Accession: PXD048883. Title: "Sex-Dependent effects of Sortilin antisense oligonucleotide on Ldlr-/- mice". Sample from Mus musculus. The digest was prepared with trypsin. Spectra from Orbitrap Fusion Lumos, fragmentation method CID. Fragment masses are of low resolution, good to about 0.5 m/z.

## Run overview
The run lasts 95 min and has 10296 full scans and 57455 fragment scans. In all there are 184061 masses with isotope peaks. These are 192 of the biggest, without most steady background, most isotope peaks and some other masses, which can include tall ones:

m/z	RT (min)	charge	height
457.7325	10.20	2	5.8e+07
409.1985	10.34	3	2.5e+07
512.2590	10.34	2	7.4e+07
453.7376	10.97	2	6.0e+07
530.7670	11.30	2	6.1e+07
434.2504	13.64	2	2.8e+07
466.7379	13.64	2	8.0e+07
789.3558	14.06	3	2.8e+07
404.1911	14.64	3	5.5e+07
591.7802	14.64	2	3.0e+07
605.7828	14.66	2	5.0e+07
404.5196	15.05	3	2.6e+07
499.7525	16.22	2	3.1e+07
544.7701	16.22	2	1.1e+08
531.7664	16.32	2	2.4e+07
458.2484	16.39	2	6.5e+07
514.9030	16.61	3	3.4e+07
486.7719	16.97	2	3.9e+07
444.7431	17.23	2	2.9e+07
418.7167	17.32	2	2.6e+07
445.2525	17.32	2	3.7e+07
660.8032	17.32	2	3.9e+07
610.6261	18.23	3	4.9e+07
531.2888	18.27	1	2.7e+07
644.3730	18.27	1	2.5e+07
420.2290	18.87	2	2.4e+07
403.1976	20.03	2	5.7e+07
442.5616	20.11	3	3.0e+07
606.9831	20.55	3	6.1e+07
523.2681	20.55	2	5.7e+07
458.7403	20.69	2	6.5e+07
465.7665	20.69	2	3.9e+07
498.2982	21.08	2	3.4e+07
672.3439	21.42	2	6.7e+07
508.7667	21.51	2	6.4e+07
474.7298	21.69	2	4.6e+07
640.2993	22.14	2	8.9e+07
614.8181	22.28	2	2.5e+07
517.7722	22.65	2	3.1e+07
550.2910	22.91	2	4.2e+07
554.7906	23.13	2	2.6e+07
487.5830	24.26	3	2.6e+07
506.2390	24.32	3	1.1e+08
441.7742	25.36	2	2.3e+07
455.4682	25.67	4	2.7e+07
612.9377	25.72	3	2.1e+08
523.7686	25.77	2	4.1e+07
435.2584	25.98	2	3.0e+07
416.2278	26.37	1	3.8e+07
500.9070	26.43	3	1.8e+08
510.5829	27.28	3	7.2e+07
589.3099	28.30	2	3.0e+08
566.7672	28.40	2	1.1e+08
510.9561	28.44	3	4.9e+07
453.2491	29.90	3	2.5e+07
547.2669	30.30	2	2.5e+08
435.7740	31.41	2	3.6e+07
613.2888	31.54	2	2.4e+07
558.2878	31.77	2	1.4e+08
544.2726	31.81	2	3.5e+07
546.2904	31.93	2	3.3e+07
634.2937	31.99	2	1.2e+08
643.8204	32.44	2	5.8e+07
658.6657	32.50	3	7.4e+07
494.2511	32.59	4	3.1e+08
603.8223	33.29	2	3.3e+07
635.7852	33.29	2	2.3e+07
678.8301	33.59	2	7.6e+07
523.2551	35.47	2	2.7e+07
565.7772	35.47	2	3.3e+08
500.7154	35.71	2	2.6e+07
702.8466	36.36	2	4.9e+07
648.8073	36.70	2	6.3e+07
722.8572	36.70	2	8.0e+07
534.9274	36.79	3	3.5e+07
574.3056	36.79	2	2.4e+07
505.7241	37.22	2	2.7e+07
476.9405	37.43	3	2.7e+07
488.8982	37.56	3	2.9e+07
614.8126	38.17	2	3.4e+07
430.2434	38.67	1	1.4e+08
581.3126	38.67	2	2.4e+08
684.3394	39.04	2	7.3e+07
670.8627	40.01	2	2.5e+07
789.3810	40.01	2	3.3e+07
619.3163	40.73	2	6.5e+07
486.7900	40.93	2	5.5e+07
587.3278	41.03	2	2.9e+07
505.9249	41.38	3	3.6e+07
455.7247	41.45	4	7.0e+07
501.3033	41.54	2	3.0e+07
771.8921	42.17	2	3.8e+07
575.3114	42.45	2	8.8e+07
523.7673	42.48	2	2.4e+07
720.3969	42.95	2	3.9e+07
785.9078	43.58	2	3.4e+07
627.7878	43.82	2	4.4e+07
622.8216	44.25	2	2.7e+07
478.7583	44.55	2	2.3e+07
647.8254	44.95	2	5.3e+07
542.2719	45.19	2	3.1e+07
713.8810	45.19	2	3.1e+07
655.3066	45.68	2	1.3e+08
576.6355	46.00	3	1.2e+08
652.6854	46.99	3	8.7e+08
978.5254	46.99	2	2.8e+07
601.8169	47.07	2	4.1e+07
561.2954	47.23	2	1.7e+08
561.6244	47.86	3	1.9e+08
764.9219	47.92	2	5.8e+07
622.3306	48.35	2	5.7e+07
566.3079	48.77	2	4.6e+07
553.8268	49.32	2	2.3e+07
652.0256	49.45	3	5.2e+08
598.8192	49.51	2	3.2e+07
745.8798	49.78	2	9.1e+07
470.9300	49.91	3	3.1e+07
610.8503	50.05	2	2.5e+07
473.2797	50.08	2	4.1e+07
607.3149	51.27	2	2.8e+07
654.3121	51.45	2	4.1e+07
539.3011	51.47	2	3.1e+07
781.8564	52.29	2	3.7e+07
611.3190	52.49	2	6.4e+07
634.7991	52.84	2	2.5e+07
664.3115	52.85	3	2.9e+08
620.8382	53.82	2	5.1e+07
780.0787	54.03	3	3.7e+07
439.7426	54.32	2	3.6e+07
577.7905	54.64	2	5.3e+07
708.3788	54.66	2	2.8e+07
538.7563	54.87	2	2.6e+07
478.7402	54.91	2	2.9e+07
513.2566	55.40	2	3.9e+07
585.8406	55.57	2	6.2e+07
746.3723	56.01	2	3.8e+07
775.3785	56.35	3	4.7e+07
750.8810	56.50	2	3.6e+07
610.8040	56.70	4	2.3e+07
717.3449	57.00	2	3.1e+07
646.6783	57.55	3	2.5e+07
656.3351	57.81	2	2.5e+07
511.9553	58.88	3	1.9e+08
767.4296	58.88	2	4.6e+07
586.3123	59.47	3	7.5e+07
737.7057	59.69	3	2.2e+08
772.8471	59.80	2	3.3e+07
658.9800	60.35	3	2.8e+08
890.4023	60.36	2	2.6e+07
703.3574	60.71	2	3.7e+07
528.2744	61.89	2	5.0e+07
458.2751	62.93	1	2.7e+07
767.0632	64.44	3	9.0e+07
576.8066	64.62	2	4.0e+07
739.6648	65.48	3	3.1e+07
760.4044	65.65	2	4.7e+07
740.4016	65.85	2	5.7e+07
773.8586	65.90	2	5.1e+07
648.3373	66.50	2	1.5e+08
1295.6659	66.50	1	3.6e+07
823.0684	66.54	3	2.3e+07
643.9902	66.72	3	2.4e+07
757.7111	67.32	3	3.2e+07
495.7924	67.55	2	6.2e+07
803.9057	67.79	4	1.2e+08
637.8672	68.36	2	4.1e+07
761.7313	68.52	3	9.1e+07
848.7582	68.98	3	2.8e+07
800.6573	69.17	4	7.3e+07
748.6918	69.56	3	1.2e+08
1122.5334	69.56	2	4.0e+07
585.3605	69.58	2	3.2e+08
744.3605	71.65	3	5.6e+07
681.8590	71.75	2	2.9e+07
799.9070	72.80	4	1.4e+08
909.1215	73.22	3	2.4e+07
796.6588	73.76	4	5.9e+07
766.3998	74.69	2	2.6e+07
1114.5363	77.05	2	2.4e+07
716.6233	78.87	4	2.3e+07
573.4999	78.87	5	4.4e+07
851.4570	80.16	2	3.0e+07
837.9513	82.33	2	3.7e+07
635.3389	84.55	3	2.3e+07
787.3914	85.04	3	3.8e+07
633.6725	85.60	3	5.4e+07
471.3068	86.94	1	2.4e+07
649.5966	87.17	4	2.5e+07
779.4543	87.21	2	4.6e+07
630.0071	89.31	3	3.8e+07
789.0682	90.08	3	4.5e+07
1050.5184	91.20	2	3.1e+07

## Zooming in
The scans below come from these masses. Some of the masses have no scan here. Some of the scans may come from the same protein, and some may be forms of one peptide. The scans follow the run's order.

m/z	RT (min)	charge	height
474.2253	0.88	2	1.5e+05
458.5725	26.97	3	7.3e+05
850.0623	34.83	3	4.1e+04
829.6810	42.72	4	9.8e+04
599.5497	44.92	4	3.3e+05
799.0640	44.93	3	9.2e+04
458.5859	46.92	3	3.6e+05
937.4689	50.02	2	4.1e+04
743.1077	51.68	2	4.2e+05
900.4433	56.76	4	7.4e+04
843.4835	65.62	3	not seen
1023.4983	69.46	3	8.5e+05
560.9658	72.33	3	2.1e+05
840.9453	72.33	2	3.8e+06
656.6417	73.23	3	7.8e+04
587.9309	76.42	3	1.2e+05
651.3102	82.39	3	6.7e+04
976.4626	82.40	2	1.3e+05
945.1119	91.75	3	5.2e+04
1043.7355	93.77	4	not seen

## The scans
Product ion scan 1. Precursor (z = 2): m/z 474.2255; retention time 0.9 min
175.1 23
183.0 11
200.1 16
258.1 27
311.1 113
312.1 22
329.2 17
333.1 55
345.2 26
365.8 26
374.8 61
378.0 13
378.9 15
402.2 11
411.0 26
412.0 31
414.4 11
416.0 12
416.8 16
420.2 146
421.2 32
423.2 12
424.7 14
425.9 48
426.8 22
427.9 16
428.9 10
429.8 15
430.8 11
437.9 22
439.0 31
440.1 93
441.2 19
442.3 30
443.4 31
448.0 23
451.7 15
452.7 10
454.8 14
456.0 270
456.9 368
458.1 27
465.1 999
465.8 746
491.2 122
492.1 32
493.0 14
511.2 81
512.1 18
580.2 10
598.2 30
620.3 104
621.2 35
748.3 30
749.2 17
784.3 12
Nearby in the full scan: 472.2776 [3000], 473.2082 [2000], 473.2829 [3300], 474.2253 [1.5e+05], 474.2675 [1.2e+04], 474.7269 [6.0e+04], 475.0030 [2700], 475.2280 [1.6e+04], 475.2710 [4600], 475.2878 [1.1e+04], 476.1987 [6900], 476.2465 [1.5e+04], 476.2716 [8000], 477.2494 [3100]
Best hit: QAQEASGEK
Confidence in the match: very strong
From: Leiomodin-1 (Lmod1, Q8BVA4)
Assignments: 258.1 y2-H2O; 311.1 b3-NH3; 333.1 y3; 374.8 y7^2; 420.2 y4; 421.2 y4+i; 440.1 b4-NH3; 441.2 b4-NH3+i; 465.1 parent-H2O^2; 491.2 y5; 492.1 y5+i; 511.2 b5-NH3; 512.1 b5-NH3+i; 598.2 b6-NH3; 620.3 y6; 621.2 y6+i; 748.3 y7; 749.2 y7+i

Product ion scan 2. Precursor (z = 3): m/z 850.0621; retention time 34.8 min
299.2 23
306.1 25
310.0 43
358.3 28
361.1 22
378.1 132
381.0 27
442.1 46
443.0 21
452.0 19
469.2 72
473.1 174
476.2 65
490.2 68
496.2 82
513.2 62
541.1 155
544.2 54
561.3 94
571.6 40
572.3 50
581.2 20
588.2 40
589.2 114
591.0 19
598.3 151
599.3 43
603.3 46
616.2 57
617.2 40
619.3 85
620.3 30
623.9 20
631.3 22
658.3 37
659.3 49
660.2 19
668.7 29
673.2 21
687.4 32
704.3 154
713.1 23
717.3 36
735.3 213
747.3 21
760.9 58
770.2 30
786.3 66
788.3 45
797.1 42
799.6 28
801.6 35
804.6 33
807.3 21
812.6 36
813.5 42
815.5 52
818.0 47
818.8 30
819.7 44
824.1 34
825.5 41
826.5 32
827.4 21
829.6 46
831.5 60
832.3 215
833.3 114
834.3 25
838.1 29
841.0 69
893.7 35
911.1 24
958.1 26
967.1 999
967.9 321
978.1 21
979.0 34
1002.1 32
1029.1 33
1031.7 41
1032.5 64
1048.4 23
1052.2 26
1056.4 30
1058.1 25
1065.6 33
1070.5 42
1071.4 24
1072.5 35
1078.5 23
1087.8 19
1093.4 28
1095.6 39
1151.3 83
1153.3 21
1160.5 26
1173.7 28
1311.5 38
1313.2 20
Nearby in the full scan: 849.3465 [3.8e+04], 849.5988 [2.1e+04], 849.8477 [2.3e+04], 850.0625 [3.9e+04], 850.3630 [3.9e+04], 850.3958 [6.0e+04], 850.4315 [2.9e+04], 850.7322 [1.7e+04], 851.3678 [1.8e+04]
Best hit: ETQQEPGEESPVPSEEHLAPETK
Confidence in the match: very strong
From: Transforming, acidic coiled-coil containing protein 2 (Tacc2, E9Q8T1)
Assignments: 616.2 b5; 619.3 y11^2; 658.3 y6; 770.2 b7; 967.1 y18^2; 1151.3 b21^2; 1311.5 b12

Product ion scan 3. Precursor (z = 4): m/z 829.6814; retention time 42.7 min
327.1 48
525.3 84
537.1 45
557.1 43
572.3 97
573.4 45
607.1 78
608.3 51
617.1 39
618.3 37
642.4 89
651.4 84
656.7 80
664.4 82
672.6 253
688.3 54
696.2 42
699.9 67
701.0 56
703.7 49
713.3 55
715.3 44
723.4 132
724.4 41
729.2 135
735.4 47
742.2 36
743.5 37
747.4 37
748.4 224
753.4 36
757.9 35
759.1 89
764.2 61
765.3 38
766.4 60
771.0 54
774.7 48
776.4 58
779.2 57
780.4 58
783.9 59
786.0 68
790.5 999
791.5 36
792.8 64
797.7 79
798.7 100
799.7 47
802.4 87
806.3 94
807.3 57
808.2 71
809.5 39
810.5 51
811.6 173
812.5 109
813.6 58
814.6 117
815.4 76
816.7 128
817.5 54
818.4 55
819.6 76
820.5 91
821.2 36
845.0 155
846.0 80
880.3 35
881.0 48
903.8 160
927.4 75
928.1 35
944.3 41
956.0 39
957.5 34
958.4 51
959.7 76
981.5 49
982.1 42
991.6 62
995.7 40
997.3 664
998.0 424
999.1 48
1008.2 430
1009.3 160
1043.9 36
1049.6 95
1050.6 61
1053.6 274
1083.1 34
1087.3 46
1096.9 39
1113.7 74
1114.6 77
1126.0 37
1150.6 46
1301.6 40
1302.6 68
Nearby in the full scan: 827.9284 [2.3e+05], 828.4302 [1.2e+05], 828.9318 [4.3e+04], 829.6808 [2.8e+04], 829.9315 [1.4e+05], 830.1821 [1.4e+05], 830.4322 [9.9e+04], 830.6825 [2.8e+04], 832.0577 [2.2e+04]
Best hit: ASPAPLAPEHTASAPSAAGPGVEVTPTASPQHLAK
Confidence in the match: very strong
From: Transforming, acidic coiled-coil containing protein 2 (Tacc2, E9Q8T1)
Assignments: 327.1 b4; 525.3 y10^2; 572.3 b12^2; 608.3 b7; 651.4 b14^2; 672.6 y21^3; 780.4 y7; 814.6 b18^2; 816.7 y16^2; 845.0 y17^2; 903.8 y28^3; 997.3 y31^3; 1008.2 y21^2; 1049.6 y10; 1050.6 y10+i; 1053.6 y33^3; 1150.6 y11; 1301.6 b14

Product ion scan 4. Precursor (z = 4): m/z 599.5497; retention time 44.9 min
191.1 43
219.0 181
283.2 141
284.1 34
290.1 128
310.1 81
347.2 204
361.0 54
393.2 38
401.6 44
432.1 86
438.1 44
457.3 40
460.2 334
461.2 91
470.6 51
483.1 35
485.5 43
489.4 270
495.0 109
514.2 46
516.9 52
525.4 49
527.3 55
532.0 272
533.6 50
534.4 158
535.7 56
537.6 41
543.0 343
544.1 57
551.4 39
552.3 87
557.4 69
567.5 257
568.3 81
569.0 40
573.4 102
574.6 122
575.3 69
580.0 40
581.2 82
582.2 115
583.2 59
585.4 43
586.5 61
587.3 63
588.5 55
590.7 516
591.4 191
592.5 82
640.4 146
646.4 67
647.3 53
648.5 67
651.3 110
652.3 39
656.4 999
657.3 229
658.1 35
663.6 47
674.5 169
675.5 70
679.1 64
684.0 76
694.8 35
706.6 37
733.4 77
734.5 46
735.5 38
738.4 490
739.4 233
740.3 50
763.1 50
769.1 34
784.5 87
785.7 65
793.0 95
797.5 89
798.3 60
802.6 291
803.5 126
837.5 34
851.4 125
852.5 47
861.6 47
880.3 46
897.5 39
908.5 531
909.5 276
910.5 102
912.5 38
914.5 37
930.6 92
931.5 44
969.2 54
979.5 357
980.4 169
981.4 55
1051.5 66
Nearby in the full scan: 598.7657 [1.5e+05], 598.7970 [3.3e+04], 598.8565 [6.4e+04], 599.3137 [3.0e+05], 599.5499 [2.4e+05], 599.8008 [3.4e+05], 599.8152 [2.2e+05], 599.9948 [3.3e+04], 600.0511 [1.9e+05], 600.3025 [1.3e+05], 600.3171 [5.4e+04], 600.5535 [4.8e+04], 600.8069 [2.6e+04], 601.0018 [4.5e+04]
Best hit: DKEDDGGHSLEQPGQQTLISLK
Confidence in the match: very strong
From: Lymphocyte-specific protein 1 (Lsp1, P19973)
Assignments: 347.2 y3; 460.2 y4; 461.2 y4+i; 489.4 b14^3; 543.0 y10^2; 573.4 y5; 656.4 b12^2; 674.5 y6; 675.5 y6+i; 784.5 y7-H2O; 797.5 b15^2; 802.6 y7; 803.5 y7+i; 930.6 y8; 931.5 y8+i

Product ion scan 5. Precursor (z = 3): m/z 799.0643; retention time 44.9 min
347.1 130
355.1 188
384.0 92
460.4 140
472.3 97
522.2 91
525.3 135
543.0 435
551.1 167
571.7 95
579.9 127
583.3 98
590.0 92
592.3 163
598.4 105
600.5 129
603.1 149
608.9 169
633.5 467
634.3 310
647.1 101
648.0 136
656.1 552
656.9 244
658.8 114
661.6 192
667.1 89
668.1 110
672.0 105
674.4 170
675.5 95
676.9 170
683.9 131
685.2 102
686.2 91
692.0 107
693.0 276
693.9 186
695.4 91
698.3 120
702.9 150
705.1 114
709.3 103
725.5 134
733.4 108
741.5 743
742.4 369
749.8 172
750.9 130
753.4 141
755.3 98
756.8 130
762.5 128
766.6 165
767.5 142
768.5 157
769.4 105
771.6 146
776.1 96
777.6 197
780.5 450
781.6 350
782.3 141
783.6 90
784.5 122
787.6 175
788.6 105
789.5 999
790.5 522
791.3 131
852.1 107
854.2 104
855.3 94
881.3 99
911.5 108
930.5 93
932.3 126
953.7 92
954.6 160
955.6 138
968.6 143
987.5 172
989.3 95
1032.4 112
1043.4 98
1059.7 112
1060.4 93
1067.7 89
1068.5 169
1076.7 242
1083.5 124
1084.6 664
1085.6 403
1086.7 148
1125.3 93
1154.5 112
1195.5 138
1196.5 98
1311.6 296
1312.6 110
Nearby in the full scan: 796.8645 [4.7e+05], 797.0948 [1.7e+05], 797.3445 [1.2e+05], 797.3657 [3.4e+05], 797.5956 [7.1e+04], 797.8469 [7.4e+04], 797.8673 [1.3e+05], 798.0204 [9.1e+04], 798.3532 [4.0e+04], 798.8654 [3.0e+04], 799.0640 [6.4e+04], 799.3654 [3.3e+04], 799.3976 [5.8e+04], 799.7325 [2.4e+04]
The same neutral mass as scan 4, at another charge and at about the same time. The peaks in common include that scan's b12^2, y3, y4, y6, y8 and y10^2.
Best hit: DKEDDGGHSLEQPGQQTLISLK
Confidence in the match: very strong
From: Lymphocyte-specific protein 1 (Lsp1, P19973)
Assignments: 347.1 y3; 460.4 y4; 543.0 y10^2; 592.3 b11^2; 603.1 b5; 656.1 b12^2; 674.4 y6; 675.5 y6+i; 705.1 b13^2; 733.4 b14^2; 771.6 y14^2; 854.2 b8; 930.5 y8; 954.6 y18^2; 968.6 b18^2; 987.5 y9; 1068.5 b20^2; 1076.7 y20^2; 1084.6 y10; 1085.6 y10+i; 1125.3 b21^2; 1311.6 b12; 1312.6 b12+i

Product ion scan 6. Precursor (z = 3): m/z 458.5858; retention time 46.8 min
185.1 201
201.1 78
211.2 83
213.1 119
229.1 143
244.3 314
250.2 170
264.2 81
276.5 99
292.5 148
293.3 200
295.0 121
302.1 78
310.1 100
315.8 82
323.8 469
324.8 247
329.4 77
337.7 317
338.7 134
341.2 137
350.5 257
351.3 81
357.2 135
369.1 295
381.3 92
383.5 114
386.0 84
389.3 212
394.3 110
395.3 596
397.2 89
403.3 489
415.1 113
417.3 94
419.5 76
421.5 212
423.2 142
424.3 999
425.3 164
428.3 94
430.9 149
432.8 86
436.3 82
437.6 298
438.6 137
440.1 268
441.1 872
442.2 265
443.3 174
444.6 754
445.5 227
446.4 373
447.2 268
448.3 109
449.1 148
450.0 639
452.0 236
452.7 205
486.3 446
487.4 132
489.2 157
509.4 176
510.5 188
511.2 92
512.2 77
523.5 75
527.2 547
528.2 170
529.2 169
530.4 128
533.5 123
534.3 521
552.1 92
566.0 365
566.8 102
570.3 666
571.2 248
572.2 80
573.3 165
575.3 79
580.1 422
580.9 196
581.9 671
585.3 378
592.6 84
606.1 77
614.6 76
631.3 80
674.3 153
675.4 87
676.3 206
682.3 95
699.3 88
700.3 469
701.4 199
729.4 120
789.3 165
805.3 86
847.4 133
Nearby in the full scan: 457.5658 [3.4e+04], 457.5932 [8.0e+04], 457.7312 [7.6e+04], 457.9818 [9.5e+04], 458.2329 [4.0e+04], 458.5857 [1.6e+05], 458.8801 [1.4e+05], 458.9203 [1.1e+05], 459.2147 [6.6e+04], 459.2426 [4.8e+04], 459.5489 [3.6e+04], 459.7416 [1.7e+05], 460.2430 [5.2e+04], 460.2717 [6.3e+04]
Best hit: AREVAFDVEIPK
Confidence in the match: very strong
From: Inter-alpha-trypsin inhibitor heavy chain H1 (Itih1, Q61702)
Assignments: 244.3 y2; 337.7 b6^2; 357.2 y3 or b3; 395.3 b7^2; 424.3 y7^2; 444.6 b8^2; 486.3 y4; 487.4 y4+i; 509.4 y9^2 or b9^2; 527.2 b5; 528.2 b5+i; 566.0 b10^2; 585.3 y5; 614.6 b11^2; 674.3 b6; 675.4 b6+i; 700.3 y6; 701.4 y6+i; 789.3 b7; 847.4 y7

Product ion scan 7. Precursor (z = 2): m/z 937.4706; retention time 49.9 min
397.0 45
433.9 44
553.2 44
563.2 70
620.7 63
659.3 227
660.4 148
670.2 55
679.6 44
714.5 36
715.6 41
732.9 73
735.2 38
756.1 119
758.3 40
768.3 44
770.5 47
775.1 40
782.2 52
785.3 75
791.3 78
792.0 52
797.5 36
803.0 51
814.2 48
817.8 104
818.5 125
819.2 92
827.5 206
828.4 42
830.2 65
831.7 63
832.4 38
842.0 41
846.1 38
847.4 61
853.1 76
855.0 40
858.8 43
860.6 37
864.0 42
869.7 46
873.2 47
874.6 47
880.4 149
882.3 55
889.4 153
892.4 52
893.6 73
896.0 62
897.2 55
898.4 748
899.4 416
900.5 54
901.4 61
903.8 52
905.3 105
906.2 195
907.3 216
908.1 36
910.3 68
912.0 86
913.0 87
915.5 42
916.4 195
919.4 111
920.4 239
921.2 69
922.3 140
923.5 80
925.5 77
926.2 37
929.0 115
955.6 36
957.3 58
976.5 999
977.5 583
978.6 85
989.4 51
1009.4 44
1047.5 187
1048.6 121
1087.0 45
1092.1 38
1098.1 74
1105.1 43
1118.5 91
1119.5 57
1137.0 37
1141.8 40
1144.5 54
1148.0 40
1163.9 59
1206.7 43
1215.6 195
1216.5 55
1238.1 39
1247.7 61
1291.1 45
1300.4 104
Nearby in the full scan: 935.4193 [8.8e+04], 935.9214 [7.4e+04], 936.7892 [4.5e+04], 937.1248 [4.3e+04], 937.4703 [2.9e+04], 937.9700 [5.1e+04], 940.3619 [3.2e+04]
Best hit: VLDGELEAAPGYPQSTAR
Confidence in the match: strong
From: Matrix metalloproteinase-17 (Mmp17, Q9R0S3)
Assignments: 659.3 y6; 827.5 b8; 828.4 b8+i; 880.4 b9-H2O; 898.4 b9; 899.4 b9+i; 976.5 y9; 977.5 y9+i; 1047.5 y10; 1048.6 y10+i; 1118.5 y11; 1119.5 y11+i; 1215.6 b12; 1216.5 b12+i; 1247.7 y12

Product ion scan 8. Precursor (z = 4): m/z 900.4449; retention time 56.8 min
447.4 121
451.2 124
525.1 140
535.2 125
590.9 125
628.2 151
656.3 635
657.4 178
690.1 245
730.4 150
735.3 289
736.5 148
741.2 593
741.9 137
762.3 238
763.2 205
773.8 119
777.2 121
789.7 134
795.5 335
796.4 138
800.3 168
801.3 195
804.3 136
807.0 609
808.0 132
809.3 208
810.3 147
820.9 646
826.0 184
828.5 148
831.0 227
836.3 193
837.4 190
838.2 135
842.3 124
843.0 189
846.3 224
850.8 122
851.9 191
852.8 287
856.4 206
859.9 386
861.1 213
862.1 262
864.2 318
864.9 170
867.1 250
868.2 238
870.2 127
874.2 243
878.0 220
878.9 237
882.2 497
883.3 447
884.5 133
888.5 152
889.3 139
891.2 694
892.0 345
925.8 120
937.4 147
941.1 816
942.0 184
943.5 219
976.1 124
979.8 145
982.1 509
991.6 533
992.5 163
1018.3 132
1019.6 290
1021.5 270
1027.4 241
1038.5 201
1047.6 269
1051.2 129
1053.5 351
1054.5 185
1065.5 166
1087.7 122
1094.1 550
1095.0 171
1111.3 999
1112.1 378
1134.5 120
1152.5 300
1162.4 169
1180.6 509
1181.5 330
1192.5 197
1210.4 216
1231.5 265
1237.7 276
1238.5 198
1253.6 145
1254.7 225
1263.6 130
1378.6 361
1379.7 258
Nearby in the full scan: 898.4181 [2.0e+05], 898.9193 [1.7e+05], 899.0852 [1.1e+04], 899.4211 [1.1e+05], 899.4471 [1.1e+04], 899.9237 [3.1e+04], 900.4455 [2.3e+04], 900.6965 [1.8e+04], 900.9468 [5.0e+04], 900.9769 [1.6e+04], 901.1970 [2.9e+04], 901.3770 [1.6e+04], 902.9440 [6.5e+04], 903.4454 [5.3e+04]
Best hit: RSPLSDPPSQDPTPAATPEAPSAISTVVHATDEEK
Confidence in the match: strong
From: Transforming, acidic coiled-coil containing protein 2 (Tacc2, E9Q8T1)
Assignments: 590.9 b11^2; 656.3 b6; 657.4 b6+i; 741.2 y22^3; 859.9 b17^2; 937.4 b9; 941.1 y18^2; 982.1 y29^3; 991.6 y19^2; 1065.5 b10; 1111.3 y22^2; 1180.6 b11; 1181.5 b11+i; 1210.4 y24^2; 1378.6 b13; 1379.7 b13+i

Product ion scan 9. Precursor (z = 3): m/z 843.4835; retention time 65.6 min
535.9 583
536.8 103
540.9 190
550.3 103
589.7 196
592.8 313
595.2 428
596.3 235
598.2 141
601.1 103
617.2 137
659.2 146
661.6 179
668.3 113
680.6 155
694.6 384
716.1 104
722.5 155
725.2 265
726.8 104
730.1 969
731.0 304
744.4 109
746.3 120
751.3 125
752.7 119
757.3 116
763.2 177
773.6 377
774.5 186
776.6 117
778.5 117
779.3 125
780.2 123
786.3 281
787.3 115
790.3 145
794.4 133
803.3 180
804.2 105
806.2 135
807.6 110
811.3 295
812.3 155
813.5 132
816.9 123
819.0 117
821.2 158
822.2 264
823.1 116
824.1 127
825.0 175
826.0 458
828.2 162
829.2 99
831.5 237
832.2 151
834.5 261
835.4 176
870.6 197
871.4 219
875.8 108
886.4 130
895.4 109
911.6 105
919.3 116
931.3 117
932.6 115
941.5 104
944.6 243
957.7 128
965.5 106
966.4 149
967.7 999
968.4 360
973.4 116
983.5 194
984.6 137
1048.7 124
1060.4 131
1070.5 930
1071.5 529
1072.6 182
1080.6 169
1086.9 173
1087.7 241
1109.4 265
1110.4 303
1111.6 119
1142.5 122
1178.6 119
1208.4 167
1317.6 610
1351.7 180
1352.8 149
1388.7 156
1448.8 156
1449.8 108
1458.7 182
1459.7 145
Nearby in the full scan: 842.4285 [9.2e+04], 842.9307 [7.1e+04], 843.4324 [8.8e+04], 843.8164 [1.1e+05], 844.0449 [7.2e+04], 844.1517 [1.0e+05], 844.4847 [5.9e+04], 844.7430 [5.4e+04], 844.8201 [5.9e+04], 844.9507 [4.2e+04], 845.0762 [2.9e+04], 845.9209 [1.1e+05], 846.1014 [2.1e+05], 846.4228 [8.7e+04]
Best hit: KAGVPAAPPPPPPPLAPPLIM(+15.99)ENLK
Confidence in the match: very strong
From: Leiomodin-1 (Lmod1, Q8BVA4)
Assignments: 535.9 y9^2; 540.9 b12^2; 595.2 b7; 694.6 b15^2; 725.2 y13^2; 730.1 b16^2; 773.6 y14^2; 778.5 b17^2; 822.2 y15^2; 870.6 y16^2; 886.4 b10; 919.3 y17^2; 967.7 y18^2; 973.4 y8; 983.5 b11; 984.6 b11+i; 1070.5 y9; 1071.5 y9+i; 1080.6 b12; 1351.7 y12; 1352.8 y12+i; 1448.8 y13; 1449.8 y13+i

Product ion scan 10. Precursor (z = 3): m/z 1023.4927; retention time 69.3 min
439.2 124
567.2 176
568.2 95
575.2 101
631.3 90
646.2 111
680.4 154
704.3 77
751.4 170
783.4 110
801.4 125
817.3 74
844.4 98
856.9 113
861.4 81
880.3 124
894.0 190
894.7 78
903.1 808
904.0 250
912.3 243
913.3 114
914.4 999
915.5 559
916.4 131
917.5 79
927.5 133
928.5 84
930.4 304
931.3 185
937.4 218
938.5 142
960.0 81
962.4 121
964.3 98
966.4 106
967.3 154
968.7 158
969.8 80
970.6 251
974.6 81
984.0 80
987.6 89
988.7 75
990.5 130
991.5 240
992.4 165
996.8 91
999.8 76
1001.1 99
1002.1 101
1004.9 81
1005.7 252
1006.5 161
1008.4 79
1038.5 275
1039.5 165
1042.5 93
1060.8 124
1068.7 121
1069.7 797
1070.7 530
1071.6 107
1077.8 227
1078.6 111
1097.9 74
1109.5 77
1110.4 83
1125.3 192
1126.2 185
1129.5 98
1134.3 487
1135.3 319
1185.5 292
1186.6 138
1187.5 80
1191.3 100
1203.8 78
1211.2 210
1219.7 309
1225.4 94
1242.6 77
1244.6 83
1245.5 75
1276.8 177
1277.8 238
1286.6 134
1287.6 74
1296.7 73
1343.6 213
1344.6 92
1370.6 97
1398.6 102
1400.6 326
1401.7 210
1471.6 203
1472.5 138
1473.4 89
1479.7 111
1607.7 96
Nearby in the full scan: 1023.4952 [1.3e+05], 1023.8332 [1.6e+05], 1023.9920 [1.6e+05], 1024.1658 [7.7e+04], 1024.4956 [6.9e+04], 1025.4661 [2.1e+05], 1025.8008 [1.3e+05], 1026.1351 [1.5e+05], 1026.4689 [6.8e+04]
Best hit: GLTDEDGLEPTIDKPLEDSQ(+0.98)PLEM(+15.99)VGPR
Confidence in the match: very weak
Next best: GLTDEDGLEPTIDKPLEDSQPLEM(+15.99)VGPR via the M+1 peak, very weak
From: Inter-alpha-trypsin inhibitor heavy chain H1 (Itih1, Q61702), if the peptide is right
Assignments under the best match: 575.2 y5; 631.3 b6; 704.3 y6; 801.4 b8; 817.3 y7; 856.9 y15^2; 894.7 y24^3; 912.3 b9-H2O or b17^2; 914.4 y8; 915.5 y8+i; 930.4 b9; 931.3 b9+i; 1110.4 b11-H2O; 1134.3 y20^2; 1191.3 y21^2; 1219.7 y22^2; 1370.6 b25^2

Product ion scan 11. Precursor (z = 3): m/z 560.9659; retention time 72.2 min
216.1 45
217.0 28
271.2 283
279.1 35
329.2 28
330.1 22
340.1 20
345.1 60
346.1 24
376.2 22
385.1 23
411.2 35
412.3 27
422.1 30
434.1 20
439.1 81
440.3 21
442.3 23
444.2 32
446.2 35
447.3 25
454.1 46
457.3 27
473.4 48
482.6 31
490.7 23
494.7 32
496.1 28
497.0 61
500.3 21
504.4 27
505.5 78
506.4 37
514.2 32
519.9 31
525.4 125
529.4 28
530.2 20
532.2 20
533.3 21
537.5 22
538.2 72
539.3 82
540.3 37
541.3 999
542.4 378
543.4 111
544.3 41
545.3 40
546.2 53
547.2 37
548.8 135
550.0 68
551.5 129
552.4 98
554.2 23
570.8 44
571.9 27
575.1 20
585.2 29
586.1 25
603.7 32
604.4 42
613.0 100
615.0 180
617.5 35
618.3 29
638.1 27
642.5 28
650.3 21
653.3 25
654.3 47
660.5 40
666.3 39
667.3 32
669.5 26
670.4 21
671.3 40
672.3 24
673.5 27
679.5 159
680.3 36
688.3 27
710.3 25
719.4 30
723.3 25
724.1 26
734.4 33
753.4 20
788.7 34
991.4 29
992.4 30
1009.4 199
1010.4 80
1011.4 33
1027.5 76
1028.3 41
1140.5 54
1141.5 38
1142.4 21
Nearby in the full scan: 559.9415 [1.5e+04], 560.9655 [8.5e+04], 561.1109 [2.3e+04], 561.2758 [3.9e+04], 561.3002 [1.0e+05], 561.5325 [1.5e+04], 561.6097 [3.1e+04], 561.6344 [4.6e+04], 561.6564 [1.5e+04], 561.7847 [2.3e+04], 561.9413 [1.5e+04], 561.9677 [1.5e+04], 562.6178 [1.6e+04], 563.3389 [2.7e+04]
Best hit: ELDVVDPDGSIPVGLR
Confidence in the match: strong
From: Leiomodin-1 (Lmod1, Q8BVA4)
Assignments: 271.2 y2-NH3 or y5^2; 340.1 b3-H2O; 345.1 y3; 439.1 b4-H2O; 440.3 b4-H2O+i; 444.2 y4; 538.2 b5-H2O; 541.3 y5; 542.4 y5+i; 613.0 y12^2; 654.3 y6; 671.3 b6; 1009.4 b10-H2O; 1027.5 b10; 1028.3 b10+i; 1140.5 b11; 1141.5 b11+i

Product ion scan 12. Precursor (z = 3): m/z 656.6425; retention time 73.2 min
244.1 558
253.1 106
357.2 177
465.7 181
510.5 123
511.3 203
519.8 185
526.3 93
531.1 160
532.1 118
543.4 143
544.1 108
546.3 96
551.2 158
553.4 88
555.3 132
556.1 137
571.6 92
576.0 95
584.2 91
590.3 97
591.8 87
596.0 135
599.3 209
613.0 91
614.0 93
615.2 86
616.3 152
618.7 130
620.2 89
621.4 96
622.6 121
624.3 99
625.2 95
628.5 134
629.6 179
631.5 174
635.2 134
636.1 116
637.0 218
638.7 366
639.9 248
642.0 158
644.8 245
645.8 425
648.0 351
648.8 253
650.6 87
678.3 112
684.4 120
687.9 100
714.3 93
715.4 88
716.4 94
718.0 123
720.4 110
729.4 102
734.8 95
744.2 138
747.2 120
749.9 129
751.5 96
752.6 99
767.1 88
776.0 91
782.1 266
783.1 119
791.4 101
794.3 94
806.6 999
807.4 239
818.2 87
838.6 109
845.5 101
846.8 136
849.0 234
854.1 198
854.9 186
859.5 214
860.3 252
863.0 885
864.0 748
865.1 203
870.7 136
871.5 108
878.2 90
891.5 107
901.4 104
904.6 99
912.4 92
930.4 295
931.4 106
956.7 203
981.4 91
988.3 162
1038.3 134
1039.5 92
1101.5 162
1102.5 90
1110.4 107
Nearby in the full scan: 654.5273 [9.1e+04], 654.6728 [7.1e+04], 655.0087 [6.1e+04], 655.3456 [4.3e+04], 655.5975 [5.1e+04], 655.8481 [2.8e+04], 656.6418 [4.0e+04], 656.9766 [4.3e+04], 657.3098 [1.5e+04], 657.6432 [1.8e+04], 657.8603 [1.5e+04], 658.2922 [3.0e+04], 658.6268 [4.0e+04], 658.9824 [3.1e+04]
Best hit: FLDGDEM(+15.99)TLADC(+57.02)NLLPK
Confidence in the match: very strong
From: Chloride intracellular channel protein 4 (Clic4, Q9QYB1)
Assignments: 244.1 y2; 357.2 y3; 465.7 y8^2; 519.8 b9^2; 555.3 b10^2; 613.0 b11^2; 744.2 y6; 749.9 b13^2; 806.6 b14^2; 859.5 y7; 863.0 b15^2; 930.4 y8; 931.4 y8+i; 1038.3 b9; 1039.5 b9+i

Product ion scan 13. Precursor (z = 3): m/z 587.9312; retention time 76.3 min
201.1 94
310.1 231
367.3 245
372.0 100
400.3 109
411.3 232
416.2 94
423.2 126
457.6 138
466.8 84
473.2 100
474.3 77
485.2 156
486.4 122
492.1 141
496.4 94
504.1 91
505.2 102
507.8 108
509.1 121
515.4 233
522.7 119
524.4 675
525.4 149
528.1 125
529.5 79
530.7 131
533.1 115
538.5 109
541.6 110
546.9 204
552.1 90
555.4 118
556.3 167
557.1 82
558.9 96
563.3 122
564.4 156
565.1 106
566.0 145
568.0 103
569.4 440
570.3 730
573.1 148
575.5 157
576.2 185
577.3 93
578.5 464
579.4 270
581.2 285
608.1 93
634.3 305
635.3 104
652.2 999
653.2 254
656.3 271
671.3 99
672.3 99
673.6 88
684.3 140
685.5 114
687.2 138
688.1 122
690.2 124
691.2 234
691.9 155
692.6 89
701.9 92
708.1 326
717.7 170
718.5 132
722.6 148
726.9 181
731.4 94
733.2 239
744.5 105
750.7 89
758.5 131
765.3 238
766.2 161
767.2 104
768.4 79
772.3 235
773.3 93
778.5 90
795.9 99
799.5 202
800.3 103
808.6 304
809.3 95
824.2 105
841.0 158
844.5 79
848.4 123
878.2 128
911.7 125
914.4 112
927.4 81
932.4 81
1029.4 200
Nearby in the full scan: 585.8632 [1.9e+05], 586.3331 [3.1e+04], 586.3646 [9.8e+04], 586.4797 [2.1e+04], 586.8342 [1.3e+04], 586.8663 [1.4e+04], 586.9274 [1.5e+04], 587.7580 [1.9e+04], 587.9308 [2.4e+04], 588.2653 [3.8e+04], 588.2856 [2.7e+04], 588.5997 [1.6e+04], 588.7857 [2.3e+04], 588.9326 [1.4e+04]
Best hit: DHSFFVDDFDNLYK
Confidence in the match: very strong
From: Vitrin (Vit, Q8VHI5)
Assignments: 310.1 y2; 367.3 b6^2; 423.2 y3; 457.6 y7^2; 515.4 y8^2; 634.3 b5; 652.2 y5; 653.2 y5+i; 726.9 b12^2; 733.2 b6; 808.6 b13^2; 848.4 b7; 914.4 y7; 1029.4 y8

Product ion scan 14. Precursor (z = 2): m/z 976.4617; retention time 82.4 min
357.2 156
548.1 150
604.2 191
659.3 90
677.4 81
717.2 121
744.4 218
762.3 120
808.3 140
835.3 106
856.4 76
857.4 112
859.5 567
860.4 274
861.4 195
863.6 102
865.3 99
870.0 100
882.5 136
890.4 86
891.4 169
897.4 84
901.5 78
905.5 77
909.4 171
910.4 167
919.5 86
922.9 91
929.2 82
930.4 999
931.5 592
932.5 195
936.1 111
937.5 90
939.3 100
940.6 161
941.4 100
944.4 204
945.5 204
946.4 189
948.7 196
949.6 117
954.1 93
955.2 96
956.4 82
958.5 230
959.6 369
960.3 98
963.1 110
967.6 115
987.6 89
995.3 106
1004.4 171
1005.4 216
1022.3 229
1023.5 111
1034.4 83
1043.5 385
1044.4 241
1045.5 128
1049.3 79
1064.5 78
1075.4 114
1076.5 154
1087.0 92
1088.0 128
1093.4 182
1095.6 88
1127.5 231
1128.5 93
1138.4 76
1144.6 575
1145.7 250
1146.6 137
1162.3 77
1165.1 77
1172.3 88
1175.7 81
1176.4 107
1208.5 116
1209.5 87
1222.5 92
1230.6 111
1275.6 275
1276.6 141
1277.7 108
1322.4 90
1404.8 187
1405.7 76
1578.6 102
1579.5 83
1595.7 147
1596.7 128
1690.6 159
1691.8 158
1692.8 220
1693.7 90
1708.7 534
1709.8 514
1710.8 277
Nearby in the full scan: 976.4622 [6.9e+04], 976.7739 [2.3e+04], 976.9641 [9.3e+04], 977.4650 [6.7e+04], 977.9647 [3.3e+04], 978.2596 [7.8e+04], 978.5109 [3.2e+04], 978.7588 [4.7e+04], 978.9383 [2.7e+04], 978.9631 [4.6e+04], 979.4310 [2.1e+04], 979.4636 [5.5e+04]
Compared with scan 12, this peptide measures about 16.00 Da lighter. Recurring here: that scan's y3, y6, y7 and y8. Moved by the same mass: scan 12's b9 to 1022.3.
Best hit: FLDGDEMTLADC(+57.02)NLLPK
Confidence in the match: very strong
From: Chloride intracellular channel protein 4 (Clic4, Q9QYB1)
Assignments: 357.2 y3; 548.1 b5; 659.3 b6-H2O; 677.4 b6; 744.4 y6; 808.3 b7; 859.5 y7; 860.4 y7+i; 891.4 b8-H2O; 909.4 b8; 930.4 y8; 931.5 y8+i; 967.6 parent-H2O^2; 1004.4 b9-H2O; 1022.3 b9; 1023.5 b9+i; 1043.5 y9; 1044.4 y9+i; 1075.4 b10-H2O; 1093.4 b10; 1127.5 y10-NH3; 1128.5 y10-NH3+i; 1144.6 y10; 1145.7 y10+i; 1208.5 b11; 1209.5 b11+i; 1275.6 y11; 1276.6 y11+i; 1404.8 y12; 1405.7 y12+i; 1578.6 b14-NH3; 1579.5 b14-NH3+i; 1595.7 b14; 1596.7 b14+i; 1690.6 b15-H2O; 1691.8 y15; 1708.7 b15; 1709.8 b15+i

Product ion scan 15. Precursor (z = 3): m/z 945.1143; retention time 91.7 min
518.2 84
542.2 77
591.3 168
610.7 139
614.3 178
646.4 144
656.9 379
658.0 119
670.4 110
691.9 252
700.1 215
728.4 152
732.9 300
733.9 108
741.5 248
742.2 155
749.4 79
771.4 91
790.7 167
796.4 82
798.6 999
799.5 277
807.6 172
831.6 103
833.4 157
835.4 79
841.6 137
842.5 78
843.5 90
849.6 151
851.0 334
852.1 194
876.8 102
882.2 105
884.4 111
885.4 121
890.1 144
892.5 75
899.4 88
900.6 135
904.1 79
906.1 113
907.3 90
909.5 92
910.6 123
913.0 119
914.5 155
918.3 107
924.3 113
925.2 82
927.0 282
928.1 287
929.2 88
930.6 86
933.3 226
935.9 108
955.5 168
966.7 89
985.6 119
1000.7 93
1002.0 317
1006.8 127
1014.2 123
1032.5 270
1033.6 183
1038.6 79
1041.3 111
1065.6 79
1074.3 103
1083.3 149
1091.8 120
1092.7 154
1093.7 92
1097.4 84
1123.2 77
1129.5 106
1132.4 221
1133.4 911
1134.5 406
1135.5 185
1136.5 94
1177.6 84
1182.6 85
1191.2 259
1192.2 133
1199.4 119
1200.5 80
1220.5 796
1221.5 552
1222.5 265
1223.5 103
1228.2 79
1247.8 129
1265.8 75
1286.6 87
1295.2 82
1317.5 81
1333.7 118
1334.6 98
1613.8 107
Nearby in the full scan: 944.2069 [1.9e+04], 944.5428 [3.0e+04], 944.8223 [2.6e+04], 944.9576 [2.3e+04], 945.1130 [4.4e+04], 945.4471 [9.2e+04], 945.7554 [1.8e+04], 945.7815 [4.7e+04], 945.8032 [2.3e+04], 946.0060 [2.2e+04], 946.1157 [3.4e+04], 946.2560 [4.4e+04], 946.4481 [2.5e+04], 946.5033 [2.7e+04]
Best hit: QVSEDPDIDSLLSTLSPEEMEELEK
Confidence in the match: strong
From: Leiomodin-1 (Lmod1, Q8BVA4)
Assignments: 518.2 y4; 542.2 b5-NH3; 656.9 b12^2; 771.4 b7; 798.6 b15-H2O^2; 807.6 b15^2; 851.0 b16^2; 884.4 b8; 899.4 b17^2; 918.3 y16^2; 1133.4 y9; 1134.5 y9+i; 1220.5 y10; 1221.5 y10+i; 1333.7 y11; 1334.6 y11+i; 1613.8 b15

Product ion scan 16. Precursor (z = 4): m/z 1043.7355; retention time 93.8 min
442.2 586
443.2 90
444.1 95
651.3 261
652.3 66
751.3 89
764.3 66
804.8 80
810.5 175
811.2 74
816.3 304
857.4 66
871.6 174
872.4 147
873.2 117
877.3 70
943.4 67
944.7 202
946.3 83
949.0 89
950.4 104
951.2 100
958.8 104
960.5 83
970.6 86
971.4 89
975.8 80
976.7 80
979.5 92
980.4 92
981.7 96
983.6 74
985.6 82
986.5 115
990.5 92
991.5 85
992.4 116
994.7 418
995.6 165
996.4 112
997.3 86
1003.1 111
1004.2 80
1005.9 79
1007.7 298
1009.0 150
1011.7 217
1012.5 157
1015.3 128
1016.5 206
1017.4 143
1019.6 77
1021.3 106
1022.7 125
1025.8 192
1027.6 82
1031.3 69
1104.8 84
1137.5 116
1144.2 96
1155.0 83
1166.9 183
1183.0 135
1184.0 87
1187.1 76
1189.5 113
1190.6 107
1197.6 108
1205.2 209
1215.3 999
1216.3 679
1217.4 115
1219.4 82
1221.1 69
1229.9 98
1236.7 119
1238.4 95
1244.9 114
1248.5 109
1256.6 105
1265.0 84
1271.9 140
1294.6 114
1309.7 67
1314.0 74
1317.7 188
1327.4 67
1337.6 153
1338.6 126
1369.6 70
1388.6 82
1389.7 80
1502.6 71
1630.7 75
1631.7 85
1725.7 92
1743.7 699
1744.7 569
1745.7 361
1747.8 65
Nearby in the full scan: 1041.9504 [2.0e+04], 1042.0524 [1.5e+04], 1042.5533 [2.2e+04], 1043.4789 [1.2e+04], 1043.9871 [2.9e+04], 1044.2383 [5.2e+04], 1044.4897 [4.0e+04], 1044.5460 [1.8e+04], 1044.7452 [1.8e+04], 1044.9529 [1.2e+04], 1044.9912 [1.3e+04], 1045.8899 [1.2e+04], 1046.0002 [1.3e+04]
Best hit: GQEEGGGWDVEEDLELPPELDVPSGVSGSAEDGFFVPPTK
Confidence in the match: strong
From: Coatomer subunit alpha (Copa, Q8CIE6)
Assignments: 442.2 y4; 443.2 y4+i; 444.1 b4; 990.5 y9-NH3; 1007.7 y9; 1015.3 b10; 1166.9 y23^2; 1197.6 b22^2; 1215.3 y24^2; 1271.9 y25^2; 1294.6 y12; 1388.6 b13; 1389.7 b13+i; 1630.7 b15; 1631.7 b32-H2O^2; 1725.7 b16-H2O; 1743.7 b16; 1744.7 b16+i

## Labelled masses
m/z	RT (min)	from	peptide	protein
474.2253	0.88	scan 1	QAQEASGEK	Lmod1
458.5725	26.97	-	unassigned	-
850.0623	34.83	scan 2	ETQQEPGEESPVPSEEHLAPETK	Tacc2
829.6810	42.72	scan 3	ASPAPLAPEHTASAPSAAGPGVEVTPTASPQHLAK	Tacc2
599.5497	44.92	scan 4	DKEDDGGHSLEQPGQQTLISLK	Lsp1
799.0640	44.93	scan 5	DKEDDGGHSLEQPGQQTLISLK	Lsp1
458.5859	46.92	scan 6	AREVAFDVEIPK	Itih1
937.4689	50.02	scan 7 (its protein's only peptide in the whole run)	VLDGELEAAPGYPQSTAR	Mmp17 (rests on one peptide)
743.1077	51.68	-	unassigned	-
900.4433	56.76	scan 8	RSPLSDPPSQDPTPAATPEAPSAISTVVHATDEEK	Tacc2
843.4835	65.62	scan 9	KAGVPAAPPPPPPPLAPPLIM(+15.99)ENLK	Lmod1
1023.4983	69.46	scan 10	GLTDEDGLEPTIDKPLEDSQ(+0.98)PLEM(+15.99)VGPR (only a guess)	Itih1, if the peptide is right
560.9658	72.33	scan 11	ELDVVDPDGSIPVGLR	Lmod1
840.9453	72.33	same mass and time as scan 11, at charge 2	ELDVVDPDGSIPVGLR	Lmod1
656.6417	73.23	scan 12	FLDGDEM(+15.99)TLADC(+57.02)NLLPK	Clic4
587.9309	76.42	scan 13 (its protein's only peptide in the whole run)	DHSFFVDDFDNLYK	Vit (rests on one peptide)
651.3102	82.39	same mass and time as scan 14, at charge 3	FLDGDEMTLADC(+57.02)NLLPK	Clic4
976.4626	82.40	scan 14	FLDGDEMTLADC(+57.02)NLLPK	Clic4
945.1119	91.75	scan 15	QVSEDPDIDSLLSTLSPEEMEELEK	Lmod1
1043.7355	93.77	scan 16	GQEEGGGWDVEEDLELPPELDVPSGVSGSAEDGFFVPPTK	Copa

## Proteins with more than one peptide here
- Scans 1, 9, 11 and 15: 4 peptides of Leiomodin-1 (Lmod1, Q8BVA4). These scans cover residues 10-50, 479-487 and 522-546 of its 595 residues.
- Scans 2, 3 and 8: 3 peptides of Transforming, acidic coiled-coil containing protein 2 (Tacc2, E9Q8T1). These scans cover residues 1802-1836, 2048-2070 and 2344-2378 of its 2879 residues.